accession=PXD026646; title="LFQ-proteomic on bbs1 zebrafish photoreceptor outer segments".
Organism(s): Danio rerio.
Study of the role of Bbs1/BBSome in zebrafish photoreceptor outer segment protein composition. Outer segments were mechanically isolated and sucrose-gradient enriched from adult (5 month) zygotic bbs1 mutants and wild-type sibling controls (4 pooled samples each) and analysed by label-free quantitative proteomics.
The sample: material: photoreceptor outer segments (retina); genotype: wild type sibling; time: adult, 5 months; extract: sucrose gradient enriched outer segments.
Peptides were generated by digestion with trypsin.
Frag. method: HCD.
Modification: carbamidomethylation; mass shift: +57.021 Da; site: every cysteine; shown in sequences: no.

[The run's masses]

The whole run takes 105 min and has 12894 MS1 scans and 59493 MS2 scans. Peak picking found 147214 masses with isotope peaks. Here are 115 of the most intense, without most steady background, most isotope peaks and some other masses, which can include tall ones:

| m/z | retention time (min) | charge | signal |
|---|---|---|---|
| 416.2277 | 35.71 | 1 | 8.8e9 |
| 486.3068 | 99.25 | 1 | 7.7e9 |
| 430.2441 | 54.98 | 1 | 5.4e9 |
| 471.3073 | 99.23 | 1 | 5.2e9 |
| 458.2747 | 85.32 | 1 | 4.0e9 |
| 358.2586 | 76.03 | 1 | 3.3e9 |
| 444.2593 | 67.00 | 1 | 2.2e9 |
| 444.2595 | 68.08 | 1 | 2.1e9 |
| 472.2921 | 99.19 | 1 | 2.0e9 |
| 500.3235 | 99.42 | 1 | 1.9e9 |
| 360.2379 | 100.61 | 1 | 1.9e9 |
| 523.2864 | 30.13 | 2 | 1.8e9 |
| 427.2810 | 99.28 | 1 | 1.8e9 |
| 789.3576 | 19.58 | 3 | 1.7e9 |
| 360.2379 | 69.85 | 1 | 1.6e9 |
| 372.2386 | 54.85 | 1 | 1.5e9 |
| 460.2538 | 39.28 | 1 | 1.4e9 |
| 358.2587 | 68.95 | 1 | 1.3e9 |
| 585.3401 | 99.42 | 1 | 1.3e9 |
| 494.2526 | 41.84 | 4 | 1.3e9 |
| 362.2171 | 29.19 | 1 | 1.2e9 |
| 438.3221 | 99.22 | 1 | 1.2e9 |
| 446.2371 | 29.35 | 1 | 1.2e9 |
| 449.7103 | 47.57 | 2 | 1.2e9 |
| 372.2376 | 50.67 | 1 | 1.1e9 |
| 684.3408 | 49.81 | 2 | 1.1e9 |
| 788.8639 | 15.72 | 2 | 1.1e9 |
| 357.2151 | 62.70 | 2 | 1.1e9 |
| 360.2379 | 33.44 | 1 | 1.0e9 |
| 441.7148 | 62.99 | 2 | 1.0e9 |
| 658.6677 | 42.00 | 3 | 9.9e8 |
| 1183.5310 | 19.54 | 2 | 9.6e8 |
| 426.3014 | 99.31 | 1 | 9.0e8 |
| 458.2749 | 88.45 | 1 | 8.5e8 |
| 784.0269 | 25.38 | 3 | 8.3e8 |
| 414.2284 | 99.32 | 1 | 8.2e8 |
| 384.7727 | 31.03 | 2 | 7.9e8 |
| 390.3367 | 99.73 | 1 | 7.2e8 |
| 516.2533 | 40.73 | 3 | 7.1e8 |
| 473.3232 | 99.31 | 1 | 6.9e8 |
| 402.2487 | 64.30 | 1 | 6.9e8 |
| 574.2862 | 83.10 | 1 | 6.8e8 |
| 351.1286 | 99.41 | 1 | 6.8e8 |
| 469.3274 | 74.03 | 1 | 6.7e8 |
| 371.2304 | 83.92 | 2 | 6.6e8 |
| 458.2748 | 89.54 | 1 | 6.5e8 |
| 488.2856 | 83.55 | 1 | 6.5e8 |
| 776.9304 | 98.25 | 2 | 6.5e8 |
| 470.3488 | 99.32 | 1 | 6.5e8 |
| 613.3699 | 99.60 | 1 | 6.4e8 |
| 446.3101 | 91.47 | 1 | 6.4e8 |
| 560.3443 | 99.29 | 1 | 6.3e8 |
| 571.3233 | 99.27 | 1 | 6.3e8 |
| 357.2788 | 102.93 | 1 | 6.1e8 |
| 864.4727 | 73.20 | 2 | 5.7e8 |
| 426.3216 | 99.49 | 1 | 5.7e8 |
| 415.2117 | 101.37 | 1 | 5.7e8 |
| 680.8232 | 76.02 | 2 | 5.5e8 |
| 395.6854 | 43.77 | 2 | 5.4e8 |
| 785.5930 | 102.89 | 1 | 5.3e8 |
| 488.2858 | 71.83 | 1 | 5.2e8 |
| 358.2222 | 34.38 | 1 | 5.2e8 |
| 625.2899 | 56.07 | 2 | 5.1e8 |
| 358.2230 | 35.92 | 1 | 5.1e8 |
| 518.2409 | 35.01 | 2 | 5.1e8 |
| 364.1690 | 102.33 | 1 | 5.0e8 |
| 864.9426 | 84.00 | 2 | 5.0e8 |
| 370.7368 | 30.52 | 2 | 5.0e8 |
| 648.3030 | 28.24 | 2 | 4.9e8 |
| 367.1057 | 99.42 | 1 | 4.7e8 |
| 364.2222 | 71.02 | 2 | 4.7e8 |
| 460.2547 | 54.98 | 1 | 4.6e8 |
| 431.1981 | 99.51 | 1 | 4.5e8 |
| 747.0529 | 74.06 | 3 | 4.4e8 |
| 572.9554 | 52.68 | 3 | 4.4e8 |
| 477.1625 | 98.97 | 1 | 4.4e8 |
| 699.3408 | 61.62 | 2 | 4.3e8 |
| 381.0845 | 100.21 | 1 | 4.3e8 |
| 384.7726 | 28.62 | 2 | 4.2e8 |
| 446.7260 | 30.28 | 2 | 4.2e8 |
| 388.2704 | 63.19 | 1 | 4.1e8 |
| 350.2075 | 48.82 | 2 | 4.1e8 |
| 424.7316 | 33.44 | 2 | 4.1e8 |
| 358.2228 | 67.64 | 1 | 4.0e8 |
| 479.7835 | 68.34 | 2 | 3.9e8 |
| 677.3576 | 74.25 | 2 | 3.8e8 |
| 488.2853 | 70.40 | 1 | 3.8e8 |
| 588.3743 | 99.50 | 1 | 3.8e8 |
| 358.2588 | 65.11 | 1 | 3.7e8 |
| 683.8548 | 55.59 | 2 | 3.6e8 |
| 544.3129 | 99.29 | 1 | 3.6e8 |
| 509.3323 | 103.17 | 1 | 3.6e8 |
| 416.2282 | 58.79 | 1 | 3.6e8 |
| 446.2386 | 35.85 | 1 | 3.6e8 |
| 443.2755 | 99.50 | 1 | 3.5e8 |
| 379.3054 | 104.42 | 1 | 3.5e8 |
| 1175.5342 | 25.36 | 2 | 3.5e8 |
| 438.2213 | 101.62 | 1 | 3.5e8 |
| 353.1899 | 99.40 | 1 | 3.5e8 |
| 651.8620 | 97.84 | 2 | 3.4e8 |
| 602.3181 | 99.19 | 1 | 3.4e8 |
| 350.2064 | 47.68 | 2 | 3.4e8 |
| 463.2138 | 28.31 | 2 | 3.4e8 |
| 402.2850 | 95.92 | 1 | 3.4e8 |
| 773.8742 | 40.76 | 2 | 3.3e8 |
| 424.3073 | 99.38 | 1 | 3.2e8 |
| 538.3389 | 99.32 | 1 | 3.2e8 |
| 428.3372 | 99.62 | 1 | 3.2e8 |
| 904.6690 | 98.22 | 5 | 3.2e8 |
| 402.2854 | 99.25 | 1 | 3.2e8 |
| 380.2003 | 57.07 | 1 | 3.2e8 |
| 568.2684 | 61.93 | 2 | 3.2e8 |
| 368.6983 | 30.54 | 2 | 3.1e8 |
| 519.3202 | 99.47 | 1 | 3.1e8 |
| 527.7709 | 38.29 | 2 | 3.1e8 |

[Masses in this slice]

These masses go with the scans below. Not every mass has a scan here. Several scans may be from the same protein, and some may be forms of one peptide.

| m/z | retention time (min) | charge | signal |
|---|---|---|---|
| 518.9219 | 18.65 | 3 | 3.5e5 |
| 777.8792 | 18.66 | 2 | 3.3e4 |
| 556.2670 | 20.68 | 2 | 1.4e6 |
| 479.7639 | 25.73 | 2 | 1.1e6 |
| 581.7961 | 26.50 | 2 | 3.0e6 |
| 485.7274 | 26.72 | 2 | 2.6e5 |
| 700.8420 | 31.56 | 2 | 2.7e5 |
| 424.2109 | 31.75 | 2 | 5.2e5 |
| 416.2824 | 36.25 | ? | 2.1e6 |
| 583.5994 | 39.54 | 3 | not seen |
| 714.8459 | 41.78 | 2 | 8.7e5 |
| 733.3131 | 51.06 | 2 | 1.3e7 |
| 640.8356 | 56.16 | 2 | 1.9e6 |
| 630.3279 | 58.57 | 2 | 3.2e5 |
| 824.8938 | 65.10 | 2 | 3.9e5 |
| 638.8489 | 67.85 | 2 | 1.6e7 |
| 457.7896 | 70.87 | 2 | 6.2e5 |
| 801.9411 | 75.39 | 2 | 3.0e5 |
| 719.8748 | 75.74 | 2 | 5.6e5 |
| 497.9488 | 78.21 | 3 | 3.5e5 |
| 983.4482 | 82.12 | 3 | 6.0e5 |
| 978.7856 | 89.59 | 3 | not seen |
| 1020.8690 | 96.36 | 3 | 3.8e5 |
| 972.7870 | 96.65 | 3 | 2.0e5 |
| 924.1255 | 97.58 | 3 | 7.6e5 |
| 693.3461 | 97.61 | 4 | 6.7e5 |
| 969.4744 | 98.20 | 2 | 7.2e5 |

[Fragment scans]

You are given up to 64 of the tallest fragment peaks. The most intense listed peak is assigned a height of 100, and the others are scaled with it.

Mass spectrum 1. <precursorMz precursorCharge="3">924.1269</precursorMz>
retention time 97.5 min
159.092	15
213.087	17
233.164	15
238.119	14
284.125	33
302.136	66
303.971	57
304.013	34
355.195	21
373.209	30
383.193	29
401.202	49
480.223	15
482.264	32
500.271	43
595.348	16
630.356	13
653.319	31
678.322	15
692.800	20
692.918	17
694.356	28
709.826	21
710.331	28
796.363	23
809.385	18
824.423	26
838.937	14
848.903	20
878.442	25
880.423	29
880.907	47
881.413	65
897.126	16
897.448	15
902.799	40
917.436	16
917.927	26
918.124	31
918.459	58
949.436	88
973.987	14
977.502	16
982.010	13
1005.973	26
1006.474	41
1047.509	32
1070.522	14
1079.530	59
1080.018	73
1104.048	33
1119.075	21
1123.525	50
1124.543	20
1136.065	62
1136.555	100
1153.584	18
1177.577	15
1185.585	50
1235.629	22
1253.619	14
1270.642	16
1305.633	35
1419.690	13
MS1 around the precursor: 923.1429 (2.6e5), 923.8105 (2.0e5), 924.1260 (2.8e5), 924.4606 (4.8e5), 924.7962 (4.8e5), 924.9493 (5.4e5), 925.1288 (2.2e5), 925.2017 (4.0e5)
Explained peaks: 694.356 y6, 809.385 y7, 880.423 y8, 1123.525 y10, 709.826 y13++, 880.907 y17++, 949.436 y18++, 1005.973 y19++, 1079.530 y20++, 1136.065 y21++, 1185.585 y22++, 1270.642 y24++, 302.136 b3, 401.202 b4, 500.271 b5, 824.423 b16++, 630.356 y6-CH4SO, 848.903 y17-CH4SO++, 917.436 y18-CH4SO++, 1047.509 y20-CH4SO++, 1070.522 y20-H2O++, 1104.048 y21-CH4SO++, 1153.584 y22-CH4SO++, 213.087 b2-H2O, 284.125 b3-H2O, 383.193 b4-H2O, 482.264 b5-H2O, 595.348 b6-H2O, 373.209 a4, 902.799 parent-CH4SO+++, 918.124 parent-H2O+++, 918.459 parent-NH3+++, 159.092 immonium W, 710.331 y13++ isotope, 881.413 y17++ isotope, 1006.474 y19++ isotope
Plausible peptides:
1. ETAVVIFLHGLGDTGHGWADAM(+15.99)TSIR - 99%
Protein: Acyl-protein thioesterase 2 isoform X1 (lypla2, A0AC58HXN1)

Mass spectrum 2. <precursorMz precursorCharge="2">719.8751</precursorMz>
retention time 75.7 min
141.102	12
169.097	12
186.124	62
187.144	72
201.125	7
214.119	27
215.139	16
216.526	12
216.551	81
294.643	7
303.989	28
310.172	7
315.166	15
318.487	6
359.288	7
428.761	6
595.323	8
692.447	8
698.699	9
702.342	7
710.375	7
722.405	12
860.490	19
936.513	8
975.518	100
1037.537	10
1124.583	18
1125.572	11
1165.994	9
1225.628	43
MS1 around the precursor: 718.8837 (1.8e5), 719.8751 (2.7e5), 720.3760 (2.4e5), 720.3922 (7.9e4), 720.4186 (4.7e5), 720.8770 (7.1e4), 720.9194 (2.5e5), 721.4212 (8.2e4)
Explained peaks: 722.405 y6, 936.513 y8, 1037.537 y9, 1124.583 y10, 1225.628 y11, 214.119 b2, 315.166 b3, 186.124 a2
Plausible peptides:
1. NVTSTDVDIVFTK - 85%

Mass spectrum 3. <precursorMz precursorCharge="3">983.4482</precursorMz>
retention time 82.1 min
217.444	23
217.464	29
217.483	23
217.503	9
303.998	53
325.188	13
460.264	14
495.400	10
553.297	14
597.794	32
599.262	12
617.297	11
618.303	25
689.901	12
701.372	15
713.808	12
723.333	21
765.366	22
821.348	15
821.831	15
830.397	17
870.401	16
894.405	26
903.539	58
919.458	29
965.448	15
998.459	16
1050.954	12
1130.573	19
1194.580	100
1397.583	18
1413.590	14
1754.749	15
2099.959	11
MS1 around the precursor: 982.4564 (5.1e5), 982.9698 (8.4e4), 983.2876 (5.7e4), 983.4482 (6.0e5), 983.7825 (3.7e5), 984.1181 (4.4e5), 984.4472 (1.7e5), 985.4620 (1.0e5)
Explained peaks: 723.333 y7, 870.401 y8, 998.459 y9, 1194.580 y11, 597.794 y11++, 965.448 b8, 1397.583 b12, 1754.749 b15, 325.188 internal PVQ
Plausible peptides:
1. DTPILQCHGEMDPM(+15.99)IPVQFGAM(+15.99)TAEK - 60%
2. DTPILQCHGEM(+15.99)DPMIPVQFGAM(+15.99)TAEK - 30%
Too few site-determining ions to place the modification firmly.
Protein: Acyl-protein thioesterase 2 isoform X1 (lypla2, A0AC58HXN1)

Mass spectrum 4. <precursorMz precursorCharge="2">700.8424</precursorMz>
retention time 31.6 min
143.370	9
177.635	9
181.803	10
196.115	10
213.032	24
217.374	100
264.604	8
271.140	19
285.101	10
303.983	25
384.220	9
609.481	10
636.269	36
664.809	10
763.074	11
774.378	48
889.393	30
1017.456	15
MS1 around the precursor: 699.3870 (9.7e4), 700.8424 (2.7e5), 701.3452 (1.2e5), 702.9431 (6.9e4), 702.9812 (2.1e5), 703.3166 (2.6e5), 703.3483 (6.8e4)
Explained peaks: 774.378 y7, 889.393 y8, 1017.456 y9, 271.140 b3, 384.220 b4
Plausible peptides:
1. GVNLQDPDAQSTR - 90%
Protein: Ras-related protein Rab-5B isoform X1 (rab5b, A0AB32TXV7)

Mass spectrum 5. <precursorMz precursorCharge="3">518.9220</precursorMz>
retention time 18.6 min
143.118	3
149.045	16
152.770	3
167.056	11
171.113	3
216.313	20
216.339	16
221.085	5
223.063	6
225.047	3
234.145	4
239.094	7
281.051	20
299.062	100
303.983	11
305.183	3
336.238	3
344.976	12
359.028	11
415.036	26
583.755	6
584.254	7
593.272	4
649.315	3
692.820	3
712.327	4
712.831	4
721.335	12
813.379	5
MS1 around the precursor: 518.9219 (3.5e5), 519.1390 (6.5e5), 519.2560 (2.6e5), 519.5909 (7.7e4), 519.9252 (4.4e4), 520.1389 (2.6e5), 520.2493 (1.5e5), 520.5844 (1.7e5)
Explained peaks: 234.145 y2, 305.183 y3, 813.379 y7, 649.315 y11++, 692.820 y12++, 721.335 y13++, 171.113 b2, 583.755 y10-H2O++, 584.254 y10-NH3++, 712.327 y13-H2O++, 712.831 y13-NH3++, 143.118 a2
Plausible peptides:
1. LGSIQDQHQQDASK - 90%
Protein: Sarcolemmal membrane-associated protein (slmapa, A0A8M2BFI3)

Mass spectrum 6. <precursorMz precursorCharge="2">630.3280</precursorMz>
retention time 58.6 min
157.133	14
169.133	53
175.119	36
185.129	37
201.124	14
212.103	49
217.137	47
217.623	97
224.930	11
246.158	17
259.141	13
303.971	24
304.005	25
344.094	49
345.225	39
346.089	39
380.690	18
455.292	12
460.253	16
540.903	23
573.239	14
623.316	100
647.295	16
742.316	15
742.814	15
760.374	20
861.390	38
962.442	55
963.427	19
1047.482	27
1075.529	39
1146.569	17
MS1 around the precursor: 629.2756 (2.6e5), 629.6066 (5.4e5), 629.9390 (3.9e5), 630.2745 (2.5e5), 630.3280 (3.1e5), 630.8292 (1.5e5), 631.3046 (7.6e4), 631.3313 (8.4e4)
Explained peaks: 175.119 y1, 647.295 y5, 861.390 y7, 962.442 y8, 1075.529 y9, 1146.569 y10, 185.129 b2, 157.133 a2
Plausible peptides:
1. IALTDVDEEVR - 99%
Protein: AMP deaminase (ampd3a, A0A8M3BBF1)

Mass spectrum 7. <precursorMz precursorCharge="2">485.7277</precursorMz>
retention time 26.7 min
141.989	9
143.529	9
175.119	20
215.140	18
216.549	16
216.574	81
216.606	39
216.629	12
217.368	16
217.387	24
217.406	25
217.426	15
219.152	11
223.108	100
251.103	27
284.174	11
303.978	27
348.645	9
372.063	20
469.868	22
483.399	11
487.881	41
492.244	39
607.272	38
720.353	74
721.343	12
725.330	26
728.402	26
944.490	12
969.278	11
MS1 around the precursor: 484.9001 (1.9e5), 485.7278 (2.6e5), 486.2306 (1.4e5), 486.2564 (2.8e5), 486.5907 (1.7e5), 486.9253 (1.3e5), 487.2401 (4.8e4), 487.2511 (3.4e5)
Explained peaks: 175.119 y1, 492.244 y4, 607.272 y5, 720.353 y6, 251.103 b2, 223.108 a2
Plausible peptides:
1. SYLDSTER - 85%
Protein: Cullin-5 isoform X1 (cul5b, A0AC58IB15)

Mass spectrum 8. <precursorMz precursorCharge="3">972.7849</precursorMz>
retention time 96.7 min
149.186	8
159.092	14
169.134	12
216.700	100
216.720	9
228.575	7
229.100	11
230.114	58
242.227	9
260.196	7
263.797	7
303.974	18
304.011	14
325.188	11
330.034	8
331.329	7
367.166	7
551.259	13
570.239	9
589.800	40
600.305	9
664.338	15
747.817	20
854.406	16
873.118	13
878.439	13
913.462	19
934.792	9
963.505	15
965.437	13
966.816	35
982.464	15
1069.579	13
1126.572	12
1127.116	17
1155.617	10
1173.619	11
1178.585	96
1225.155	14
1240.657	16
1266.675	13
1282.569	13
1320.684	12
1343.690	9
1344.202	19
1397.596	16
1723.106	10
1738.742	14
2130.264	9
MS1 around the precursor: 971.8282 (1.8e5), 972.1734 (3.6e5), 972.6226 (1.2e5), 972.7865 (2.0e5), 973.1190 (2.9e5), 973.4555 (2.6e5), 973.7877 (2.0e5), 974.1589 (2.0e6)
Explained peaks: 854.406 y8, 982.464 y9, 1178.585 y11, 589.800 y11++, 965.437 b8, 1282.569 b11, 1397.596 b12, 747.817 b13++, 1738.742 b15, 325.188 internal PVQ
Plausible peptides:
1. DTPILQCHGEMDPMIPVQFGAMTAEK - 90%
Protein: Acyl-protein thioesterase 2 isoform X1 (lypla2, A0AC58HXN1)

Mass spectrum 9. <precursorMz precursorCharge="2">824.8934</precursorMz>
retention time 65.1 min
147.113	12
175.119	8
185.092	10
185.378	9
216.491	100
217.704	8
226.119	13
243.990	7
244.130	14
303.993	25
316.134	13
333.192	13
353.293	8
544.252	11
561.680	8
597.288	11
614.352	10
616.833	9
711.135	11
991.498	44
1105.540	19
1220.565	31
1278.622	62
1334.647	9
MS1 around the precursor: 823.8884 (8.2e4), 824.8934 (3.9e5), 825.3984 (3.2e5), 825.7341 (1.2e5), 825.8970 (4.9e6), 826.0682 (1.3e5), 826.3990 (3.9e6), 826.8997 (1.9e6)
Explained peaks: 147.113 y1, 333.192 y2, 991.498 y8, 1105.540 y9, 1220.565 y10, 185.092 b2, 316.134 b3, 544.252 b5
Plausible peptides:
1. SPMIDNPNYQGVWK - 99%
Protein: Calnexin (canx, F1QKS4)

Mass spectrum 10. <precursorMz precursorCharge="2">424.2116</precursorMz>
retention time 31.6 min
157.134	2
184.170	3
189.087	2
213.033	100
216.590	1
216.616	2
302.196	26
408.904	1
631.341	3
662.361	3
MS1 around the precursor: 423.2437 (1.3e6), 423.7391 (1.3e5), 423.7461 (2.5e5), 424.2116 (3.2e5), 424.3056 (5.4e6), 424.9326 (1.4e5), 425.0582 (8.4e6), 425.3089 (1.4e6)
Explained peaks: 631.341 y5, 189.087 a2
Plausible peptides:
1. SEDDILR - 60%
Protein: Calnexin (canx, F1QKS4), if the peptide is right

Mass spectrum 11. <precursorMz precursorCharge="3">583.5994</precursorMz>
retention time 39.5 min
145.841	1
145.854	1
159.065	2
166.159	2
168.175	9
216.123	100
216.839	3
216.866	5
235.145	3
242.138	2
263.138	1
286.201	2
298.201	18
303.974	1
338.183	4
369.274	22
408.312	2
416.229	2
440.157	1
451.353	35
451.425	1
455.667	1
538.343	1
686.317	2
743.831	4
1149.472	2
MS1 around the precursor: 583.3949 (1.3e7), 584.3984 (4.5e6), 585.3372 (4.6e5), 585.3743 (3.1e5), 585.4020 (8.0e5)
Explained peaks: 338.183 y2, 686.317 y11++, 743.831 y12++, 263.138 b2, 235.145 a2
Plausible peptides:
1. YVDGDREGYQIDYR - 60%
Protein: Inosine-5'-monophosphate dehydrogenase (impdh1a, A0A8M2B5Y5), if the peptide is right

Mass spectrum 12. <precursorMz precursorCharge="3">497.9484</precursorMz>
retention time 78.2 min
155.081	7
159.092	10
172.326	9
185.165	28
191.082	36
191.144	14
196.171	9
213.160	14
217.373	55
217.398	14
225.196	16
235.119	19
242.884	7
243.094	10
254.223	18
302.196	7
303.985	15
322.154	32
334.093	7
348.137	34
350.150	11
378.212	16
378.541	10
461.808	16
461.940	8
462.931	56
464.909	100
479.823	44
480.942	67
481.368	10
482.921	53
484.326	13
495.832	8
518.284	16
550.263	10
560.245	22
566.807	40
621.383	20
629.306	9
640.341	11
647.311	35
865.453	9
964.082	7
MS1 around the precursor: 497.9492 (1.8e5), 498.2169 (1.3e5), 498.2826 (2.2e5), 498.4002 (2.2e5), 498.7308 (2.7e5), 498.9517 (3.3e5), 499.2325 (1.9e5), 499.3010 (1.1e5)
Explained peaks: 484.326 y4, 621.383 y5, 865.453 y7, 518.284 y9++, 566.807 y10++, 378.212 y10+++, 640.341 y11++, 213.160 b2, 185.165 a2
Plausible peptides:
1. VLFPGIEDHPVLR - 99%
Protein: Plexin-A2 (plxna2, A0AC58IM67)

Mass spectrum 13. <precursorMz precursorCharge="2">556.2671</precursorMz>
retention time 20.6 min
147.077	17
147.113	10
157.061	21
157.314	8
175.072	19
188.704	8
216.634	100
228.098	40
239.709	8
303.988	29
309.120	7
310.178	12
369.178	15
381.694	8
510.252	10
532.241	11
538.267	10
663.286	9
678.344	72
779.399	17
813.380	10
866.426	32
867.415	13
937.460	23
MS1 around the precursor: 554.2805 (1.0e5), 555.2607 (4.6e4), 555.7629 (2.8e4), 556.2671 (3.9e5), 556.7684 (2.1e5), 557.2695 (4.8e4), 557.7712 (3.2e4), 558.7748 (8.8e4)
Explained peaks: 147.113 y1, 310.178 y2, 510.252 y4, 678.344 y6, 779.399 y7, 866.426 y8, 937.460 y9, 175.072 b2, 381.694 y7-NH3++, 157.061 b2-H2O, 228.098 b3-H2O, 147.077 a2, 369.178 internal PAAE, 532.241 internal PAAEY
Plausible peptides:
1. SSASTPAAEYK - 99%
Protein: Calnexin (canx, F1QKS4)

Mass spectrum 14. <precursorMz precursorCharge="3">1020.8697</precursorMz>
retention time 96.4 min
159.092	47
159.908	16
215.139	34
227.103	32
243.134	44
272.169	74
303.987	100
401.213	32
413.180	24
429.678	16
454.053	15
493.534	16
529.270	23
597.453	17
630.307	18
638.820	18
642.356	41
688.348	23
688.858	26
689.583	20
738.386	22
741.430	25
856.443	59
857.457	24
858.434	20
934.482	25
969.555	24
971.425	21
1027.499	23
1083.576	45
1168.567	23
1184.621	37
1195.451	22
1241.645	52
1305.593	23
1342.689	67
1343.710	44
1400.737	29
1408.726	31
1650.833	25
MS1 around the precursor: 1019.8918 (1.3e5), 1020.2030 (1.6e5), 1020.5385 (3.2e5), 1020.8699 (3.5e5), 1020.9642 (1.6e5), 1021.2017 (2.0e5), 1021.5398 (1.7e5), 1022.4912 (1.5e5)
Explained peaks: 272.169 y2, 401.213 y3, 529.270 y4, 642.356 y5, 741.430 y6, 856.443 y7, 1083.576 y9, 1184.621 y10, 1241.645 y11, 1342.689 y12, 1408.726 y26++, 243.134 b2, 215.139 a2, 227.103 internal EP, 413.180 internal PEW, 159.092 immonium W
Plausible peptides:
1. IEPEWSIASGHTPLVVTGTNLDVIQEPR via the M+2 peak - 90%
Protein: Plexin-A2 (plxna2, A0AC58IM67)

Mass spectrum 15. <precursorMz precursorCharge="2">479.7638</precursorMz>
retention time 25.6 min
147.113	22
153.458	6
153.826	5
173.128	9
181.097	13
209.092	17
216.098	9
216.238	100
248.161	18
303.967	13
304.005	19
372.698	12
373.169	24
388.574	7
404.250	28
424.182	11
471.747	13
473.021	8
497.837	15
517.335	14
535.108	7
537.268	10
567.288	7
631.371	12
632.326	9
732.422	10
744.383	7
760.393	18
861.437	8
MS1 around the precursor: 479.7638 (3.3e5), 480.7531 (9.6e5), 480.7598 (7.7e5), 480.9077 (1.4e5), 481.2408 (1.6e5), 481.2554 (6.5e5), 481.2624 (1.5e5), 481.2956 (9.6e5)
Explained peaks: 147.113 y1, 248.161 y2, 404.250 y4, 517.335 y5, 631.371 y6, 732.422 y7, 209.092 b2-H2O, 424.182 b4-H2O, 537.268 b5-H2O
Plausible peptides:
1. EPTNIGVTK - 99%
Protein: Tubulin polymerization-promoting protein family member 2 (tppp2, E7FA56)

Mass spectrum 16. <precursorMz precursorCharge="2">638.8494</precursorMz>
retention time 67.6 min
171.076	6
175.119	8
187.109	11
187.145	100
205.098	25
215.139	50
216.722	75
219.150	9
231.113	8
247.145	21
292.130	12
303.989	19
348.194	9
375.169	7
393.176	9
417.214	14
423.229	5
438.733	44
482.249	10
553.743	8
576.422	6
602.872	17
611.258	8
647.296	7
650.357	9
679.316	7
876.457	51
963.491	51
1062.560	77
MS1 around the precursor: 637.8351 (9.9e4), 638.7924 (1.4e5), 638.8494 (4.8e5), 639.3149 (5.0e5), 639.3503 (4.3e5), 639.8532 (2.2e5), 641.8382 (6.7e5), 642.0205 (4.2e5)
Explained peaks: 175.119 y1, 650.357 y5, 876.457 y7, 438.733 y7++, 963.491 y8, 482.249 y8++, 1062.560 y9, 215.139 b2, 187.145 a2, 187.109 internal VS
Plausible peptides:
1. TIVSPENITFR - 99%
Protein: Acyl-protein thioesterase 2 isoform X1 (lypla2, A0AC58HXN1)

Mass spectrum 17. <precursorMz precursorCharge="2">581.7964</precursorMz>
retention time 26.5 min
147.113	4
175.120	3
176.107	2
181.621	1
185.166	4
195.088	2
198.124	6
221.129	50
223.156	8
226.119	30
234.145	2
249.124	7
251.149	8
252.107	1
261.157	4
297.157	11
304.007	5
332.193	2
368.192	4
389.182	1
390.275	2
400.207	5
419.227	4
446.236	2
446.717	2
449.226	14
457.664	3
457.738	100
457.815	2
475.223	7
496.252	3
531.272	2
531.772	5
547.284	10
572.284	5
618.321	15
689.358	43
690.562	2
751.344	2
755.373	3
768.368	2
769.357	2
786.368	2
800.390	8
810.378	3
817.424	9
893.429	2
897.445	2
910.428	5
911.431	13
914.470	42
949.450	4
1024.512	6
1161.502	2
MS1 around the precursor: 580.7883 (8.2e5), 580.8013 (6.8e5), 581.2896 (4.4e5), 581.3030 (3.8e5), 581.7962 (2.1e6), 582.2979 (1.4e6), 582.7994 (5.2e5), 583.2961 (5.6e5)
Explained peaks: 147.113 y1, 261.157 y2, 332.193 y3, 419.227 y4, 547.284 y6, 618.321 y7, 689.358 y8, 817.424 y9, 914.470 y10, 457.738 y10++, 531.272 y11++, 249.124 b2, 800.390 y9-NH3, 400.207 y9-H2O++, 897.445 y10-NH3, 449.226 y10-NH3++, 221.129 a2, 198.124 internal PQ-CO, 226.119 internal PQ, 297.157 internal PQA, 368.192 internal PQAA, 496.252 internal PQAAGA
Plausible peptides:
1. TFPQAAGASANK - 99%
Protein: Acyl-protein thioesterase 2 isoform X1 (lypla2, A0AC58HXN1)

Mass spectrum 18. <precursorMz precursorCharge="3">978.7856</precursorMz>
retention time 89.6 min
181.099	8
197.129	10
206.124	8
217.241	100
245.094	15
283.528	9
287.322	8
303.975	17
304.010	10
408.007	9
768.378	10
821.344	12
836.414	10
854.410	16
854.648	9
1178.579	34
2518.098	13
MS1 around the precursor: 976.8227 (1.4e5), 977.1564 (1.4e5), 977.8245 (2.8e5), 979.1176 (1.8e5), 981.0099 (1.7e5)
Explained peaks: 854.410 y8, 1178.579 y11, 768.378 y14++, 821.344 b14++, 836.414 y8-H2O
Plausible peptides:
1. DTPILQCHGEMDPM(+15.99)IPVQFGAMTAEK via the M+2 peak - 50%
2. DTPILQCHGEM(+15.99)DPMIPVQFGAMTAEK via the M+2 peak - 10%
Too few site-determining ions to place the modification firmly.
Protein: Acyl-protein thioesterase 2 isoform X1 (lypla2, A0AC58HXN1), if the peptide is right

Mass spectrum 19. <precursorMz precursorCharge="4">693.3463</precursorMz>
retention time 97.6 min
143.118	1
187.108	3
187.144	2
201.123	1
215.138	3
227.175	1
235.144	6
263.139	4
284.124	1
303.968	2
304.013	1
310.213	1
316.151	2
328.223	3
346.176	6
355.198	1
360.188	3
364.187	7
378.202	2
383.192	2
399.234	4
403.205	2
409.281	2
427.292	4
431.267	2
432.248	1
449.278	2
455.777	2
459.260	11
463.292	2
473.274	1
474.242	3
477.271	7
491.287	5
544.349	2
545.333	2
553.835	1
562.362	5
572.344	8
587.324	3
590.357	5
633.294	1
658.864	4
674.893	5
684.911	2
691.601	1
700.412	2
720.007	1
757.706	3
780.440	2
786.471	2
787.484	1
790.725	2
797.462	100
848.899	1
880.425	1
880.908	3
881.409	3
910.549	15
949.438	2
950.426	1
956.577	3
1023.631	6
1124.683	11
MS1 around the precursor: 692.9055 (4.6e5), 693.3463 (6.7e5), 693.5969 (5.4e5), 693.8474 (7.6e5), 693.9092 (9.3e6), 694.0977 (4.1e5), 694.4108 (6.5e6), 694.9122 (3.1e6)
The same neutral mass as scan 1, in a different charge state and at about the same time. The peaks in common include scan 1's y8, y17++ and y18++.
Explained peaks: 880.425 y8, 880.908 y17++, 949.438 y18++, 633.294 y18+++, 720.007 y20+++, 757.706 y21+++, 790.725 y22+++, 459.260 y4-NH3, 284.124 b3-H2O, 383.192 b4-H2O, 881.409 y17++ isotope
Plausible peptides:
1. ETAVVIFLHGLGDTGHGWADAM(+15.99)TSIR - 60%
Protein: Acyl-protein thioesterase 2 isoform X1 (lypla2, A0AC58HXN1), if the peptide is right

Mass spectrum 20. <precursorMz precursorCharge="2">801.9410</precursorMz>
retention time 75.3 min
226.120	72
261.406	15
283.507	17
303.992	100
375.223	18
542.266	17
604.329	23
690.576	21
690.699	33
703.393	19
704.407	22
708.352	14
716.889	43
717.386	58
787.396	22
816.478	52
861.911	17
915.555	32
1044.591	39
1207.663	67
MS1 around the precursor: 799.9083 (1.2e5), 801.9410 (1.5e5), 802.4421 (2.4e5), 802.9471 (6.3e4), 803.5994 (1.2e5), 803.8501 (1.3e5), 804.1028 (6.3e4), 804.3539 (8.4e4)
Explained peaks: 375.223 y3, 604.329 y5, 703.393 y6, 816.478 y7, 915.555 y8, 1044.591 y9, 1207.663 y10, 716.889 y12++, 787.396 b7, 542.266 b5-NH3, 226.120 internal PQ, 717.386 y12++ isotope
Plausible peptides:
1. LGPQYEVLVTQVEK - 99%
Protein: Multiple PDZ domain protein isoform X1 (si:dkey-92j12.5, A0AB32TVH8)

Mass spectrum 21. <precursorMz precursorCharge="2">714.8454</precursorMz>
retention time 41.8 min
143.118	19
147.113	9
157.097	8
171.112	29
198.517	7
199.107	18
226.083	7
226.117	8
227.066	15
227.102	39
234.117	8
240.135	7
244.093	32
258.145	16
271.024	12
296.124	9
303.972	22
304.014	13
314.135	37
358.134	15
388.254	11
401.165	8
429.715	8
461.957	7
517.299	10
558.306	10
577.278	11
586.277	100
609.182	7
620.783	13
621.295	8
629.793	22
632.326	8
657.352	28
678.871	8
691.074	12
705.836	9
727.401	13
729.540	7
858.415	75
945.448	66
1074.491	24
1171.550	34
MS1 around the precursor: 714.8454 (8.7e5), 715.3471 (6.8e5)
Explained peaks: 147.113 y1, 388.254 y4, 517.299 y5, 632.326 y6, 858.415 y8, 429.715 y8++, 945.448 y9, 1074.491 y10, 1171.550 y11, 586.277 y11++, 629.793 y12++, 171.112 b2, 258.145 b3, 577.278 y11-H2O++, 620.783 y12-H2O++, 240.135 b3-H2O, 143.118 a2, 705.836 parent-H2O++, 199.107 internal PE-CO, 227.102 internal PE, 296.124 internal SPE-H2O, 314.135 internal SPE, 401.165 internal SPES
Plausible peptides:
1. GLSPESPEDEAGIK - 99%
Protein: Acyl-protein thioesterase 2 isoform X1 (lypla2, A0AC58HXN1)

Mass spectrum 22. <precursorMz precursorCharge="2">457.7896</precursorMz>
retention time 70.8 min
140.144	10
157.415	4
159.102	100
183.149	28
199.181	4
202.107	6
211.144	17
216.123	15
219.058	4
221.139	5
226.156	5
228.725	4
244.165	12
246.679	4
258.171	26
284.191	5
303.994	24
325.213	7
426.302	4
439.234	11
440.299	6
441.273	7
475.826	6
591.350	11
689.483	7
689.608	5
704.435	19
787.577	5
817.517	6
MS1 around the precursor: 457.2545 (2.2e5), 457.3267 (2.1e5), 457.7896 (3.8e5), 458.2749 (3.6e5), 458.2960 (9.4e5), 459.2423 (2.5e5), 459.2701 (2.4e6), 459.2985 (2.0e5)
Explained peaks: 244.165 y2, 591.350 y5, 704.435 y6, 817.517 y7, 211.144 b2, 226.156 y2-H2O, 183.149 a2
Plausible peptides:
1. PLIVFTPK - 85%

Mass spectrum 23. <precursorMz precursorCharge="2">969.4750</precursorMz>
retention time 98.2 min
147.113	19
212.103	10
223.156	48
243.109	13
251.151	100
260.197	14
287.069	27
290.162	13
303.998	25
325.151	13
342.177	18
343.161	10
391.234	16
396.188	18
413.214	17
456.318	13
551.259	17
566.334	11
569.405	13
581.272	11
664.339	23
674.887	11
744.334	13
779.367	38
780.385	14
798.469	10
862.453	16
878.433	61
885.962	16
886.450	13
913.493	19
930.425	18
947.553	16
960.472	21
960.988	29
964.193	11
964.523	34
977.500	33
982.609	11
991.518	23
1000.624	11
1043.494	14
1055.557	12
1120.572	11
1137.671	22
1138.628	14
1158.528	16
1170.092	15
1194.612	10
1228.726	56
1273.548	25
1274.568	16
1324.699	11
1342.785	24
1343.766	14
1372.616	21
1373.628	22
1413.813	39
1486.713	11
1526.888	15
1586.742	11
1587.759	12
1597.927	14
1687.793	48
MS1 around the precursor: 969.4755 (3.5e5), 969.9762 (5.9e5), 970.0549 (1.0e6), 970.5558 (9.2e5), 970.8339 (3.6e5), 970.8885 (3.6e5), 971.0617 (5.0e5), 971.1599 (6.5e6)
Explained peaks: 581.272 y5, 744.334 y6, 930.425 y7, 1043.494 y8, 1158.528 y9, 1273.548 y10, 1372.616 y11, 1586.742 y13, 1687.793 y14, 251.151 b2, 566.334 b5, 1194.612 b10, 223.156 a2, 960.472 parent-H2O++, 1373.628 y11 isotope, 1587.759 y13 isotope
Plausible peptides:
1. HLTTLVDDIWYYAGDR - 99%
Protein: Ubiquinone biosynthesis protein (coq9, A5PLI6)
Likely also present: QNVAIANPALGVSVLTPFK (2+, m/z 970.05): 147.113 y1, 243.109 b2, 342.177 b3, 391.234 y3, 413.214 b4, 947.553 y9, 1228.726 y12, 1413.813 y14, 1526.888 y15, 1597.927 y16

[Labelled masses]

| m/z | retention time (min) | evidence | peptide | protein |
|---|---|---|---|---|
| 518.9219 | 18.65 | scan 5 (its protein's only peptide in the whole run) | LGSIQDQHQQDASK | slmapa (rests on one peptide) |
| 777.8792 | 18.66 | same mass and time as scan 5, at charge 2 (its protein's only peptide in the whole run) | LGSIQDQHQQDASK | slmapa (rests on one peptide) |
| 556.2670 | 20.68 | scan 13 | SSASTPAAEYK | canx |
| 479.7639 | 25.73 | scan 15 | EPTNIGVTK | tppp2 |
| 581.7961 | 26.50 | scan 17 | TFPQAAGASANK | lypla2 |
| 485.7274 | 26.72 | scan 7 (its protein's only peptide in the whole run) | SYLDSTER | cul5b (rests on one peptide) |
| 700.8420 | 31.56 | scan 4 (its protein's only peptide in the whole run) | GVNLQDPDAQSTR | rab5b (rests on one peptide) |
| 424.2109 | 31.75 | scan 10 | SEDDILR (uncertain) | canx, if the peptide is right |
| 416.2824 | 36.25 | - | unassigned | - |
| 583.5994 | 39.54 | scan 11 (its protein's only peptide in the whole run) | YVDGDREGYQIDYR (uncertain) | impdh1a, if the peptide is right (rests on one peptide) |
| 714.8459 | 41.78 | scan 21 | GLSPESPEDEAGIK | lypla2 |
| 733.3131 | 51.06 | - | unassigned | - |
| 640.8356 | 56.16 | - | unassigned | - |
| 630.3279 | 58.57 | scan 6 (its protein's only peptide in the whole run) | IALTDVDEEVR | ampd3a (rests on one peptide) |
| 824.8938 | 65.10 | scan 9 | SPMIDNPNYQGVWK | canx |
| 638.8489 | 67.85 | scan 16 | TIVSPENITFR | lypla2 |
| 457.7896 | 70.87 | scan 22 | PLIVFTPK | - |
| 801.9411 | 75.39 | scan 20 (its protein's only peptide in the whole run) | LGPQYEVLVTQVEK | si:dkey-92j12.5 (rests on one peptide) |
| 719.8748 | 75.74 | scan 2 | NVTSTDVDIVFTK | - |
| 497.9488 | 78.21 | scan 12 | VLFPGIEDHPVLR | plxna2 |
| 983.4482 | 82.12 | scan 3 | DTPILQCHGEMDPM(+15.99)IPVQFGAM(+15.99)TAEK (site uncertain) | lypla2 |
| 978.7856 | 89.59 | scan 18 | DTPILQCHGEMDPM(+15.99)IPVQFGAMTAEK via the M+2 peak (uncertain) | lypla2, if the peptide is right |
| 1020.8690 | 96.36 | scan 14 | IEPEWSIASGHTPLVVTGTNLDVIQEPR via the M+2 peak | plxna2 |
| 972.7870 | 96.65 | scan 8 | DTPILQCHGEMDPMIPVQFGAMTAEK | lypla2 |
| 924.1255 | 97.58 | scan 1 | ETAVVIFLHGLGDTGHGWADAM(+15.99)TSIR | lypla2 |
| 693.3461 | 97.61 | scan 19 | ETAVVIFLHGLGDTGHGWADAM(+15.99)TSIR (uncertain) | lypla2, if the peptide is right |
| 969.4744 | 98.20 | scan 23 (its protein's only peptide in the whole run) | HLTTLVDDIWYYAGDR | coq9 (rests on one peptide) |

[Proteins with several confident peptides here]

- Scans 1, 3, 8, 16, 17 and 21: 5 peptides of Acyl-protein thioesterase 2 isoform X1 (lypla2, A0AC58HXN1). These scans cover residues 23-48, 80-93, 154-191 and 194-204 of its 232 residues. Scans 18 and 19 may belong here too.
- Scans 9 and 13: 2 peptides of Calnexin (canx, F1QKS4). These scans cover residues 393-406 and 516-526 of its 600 residues. Scan 10 may belong here too.
- Scans 12 and 14: 2 peptides of Plexin-A2 (plxna2, A0AC58IM67). These scans cover residues 1054-1081 and 1332-1344 of its 1902 residues.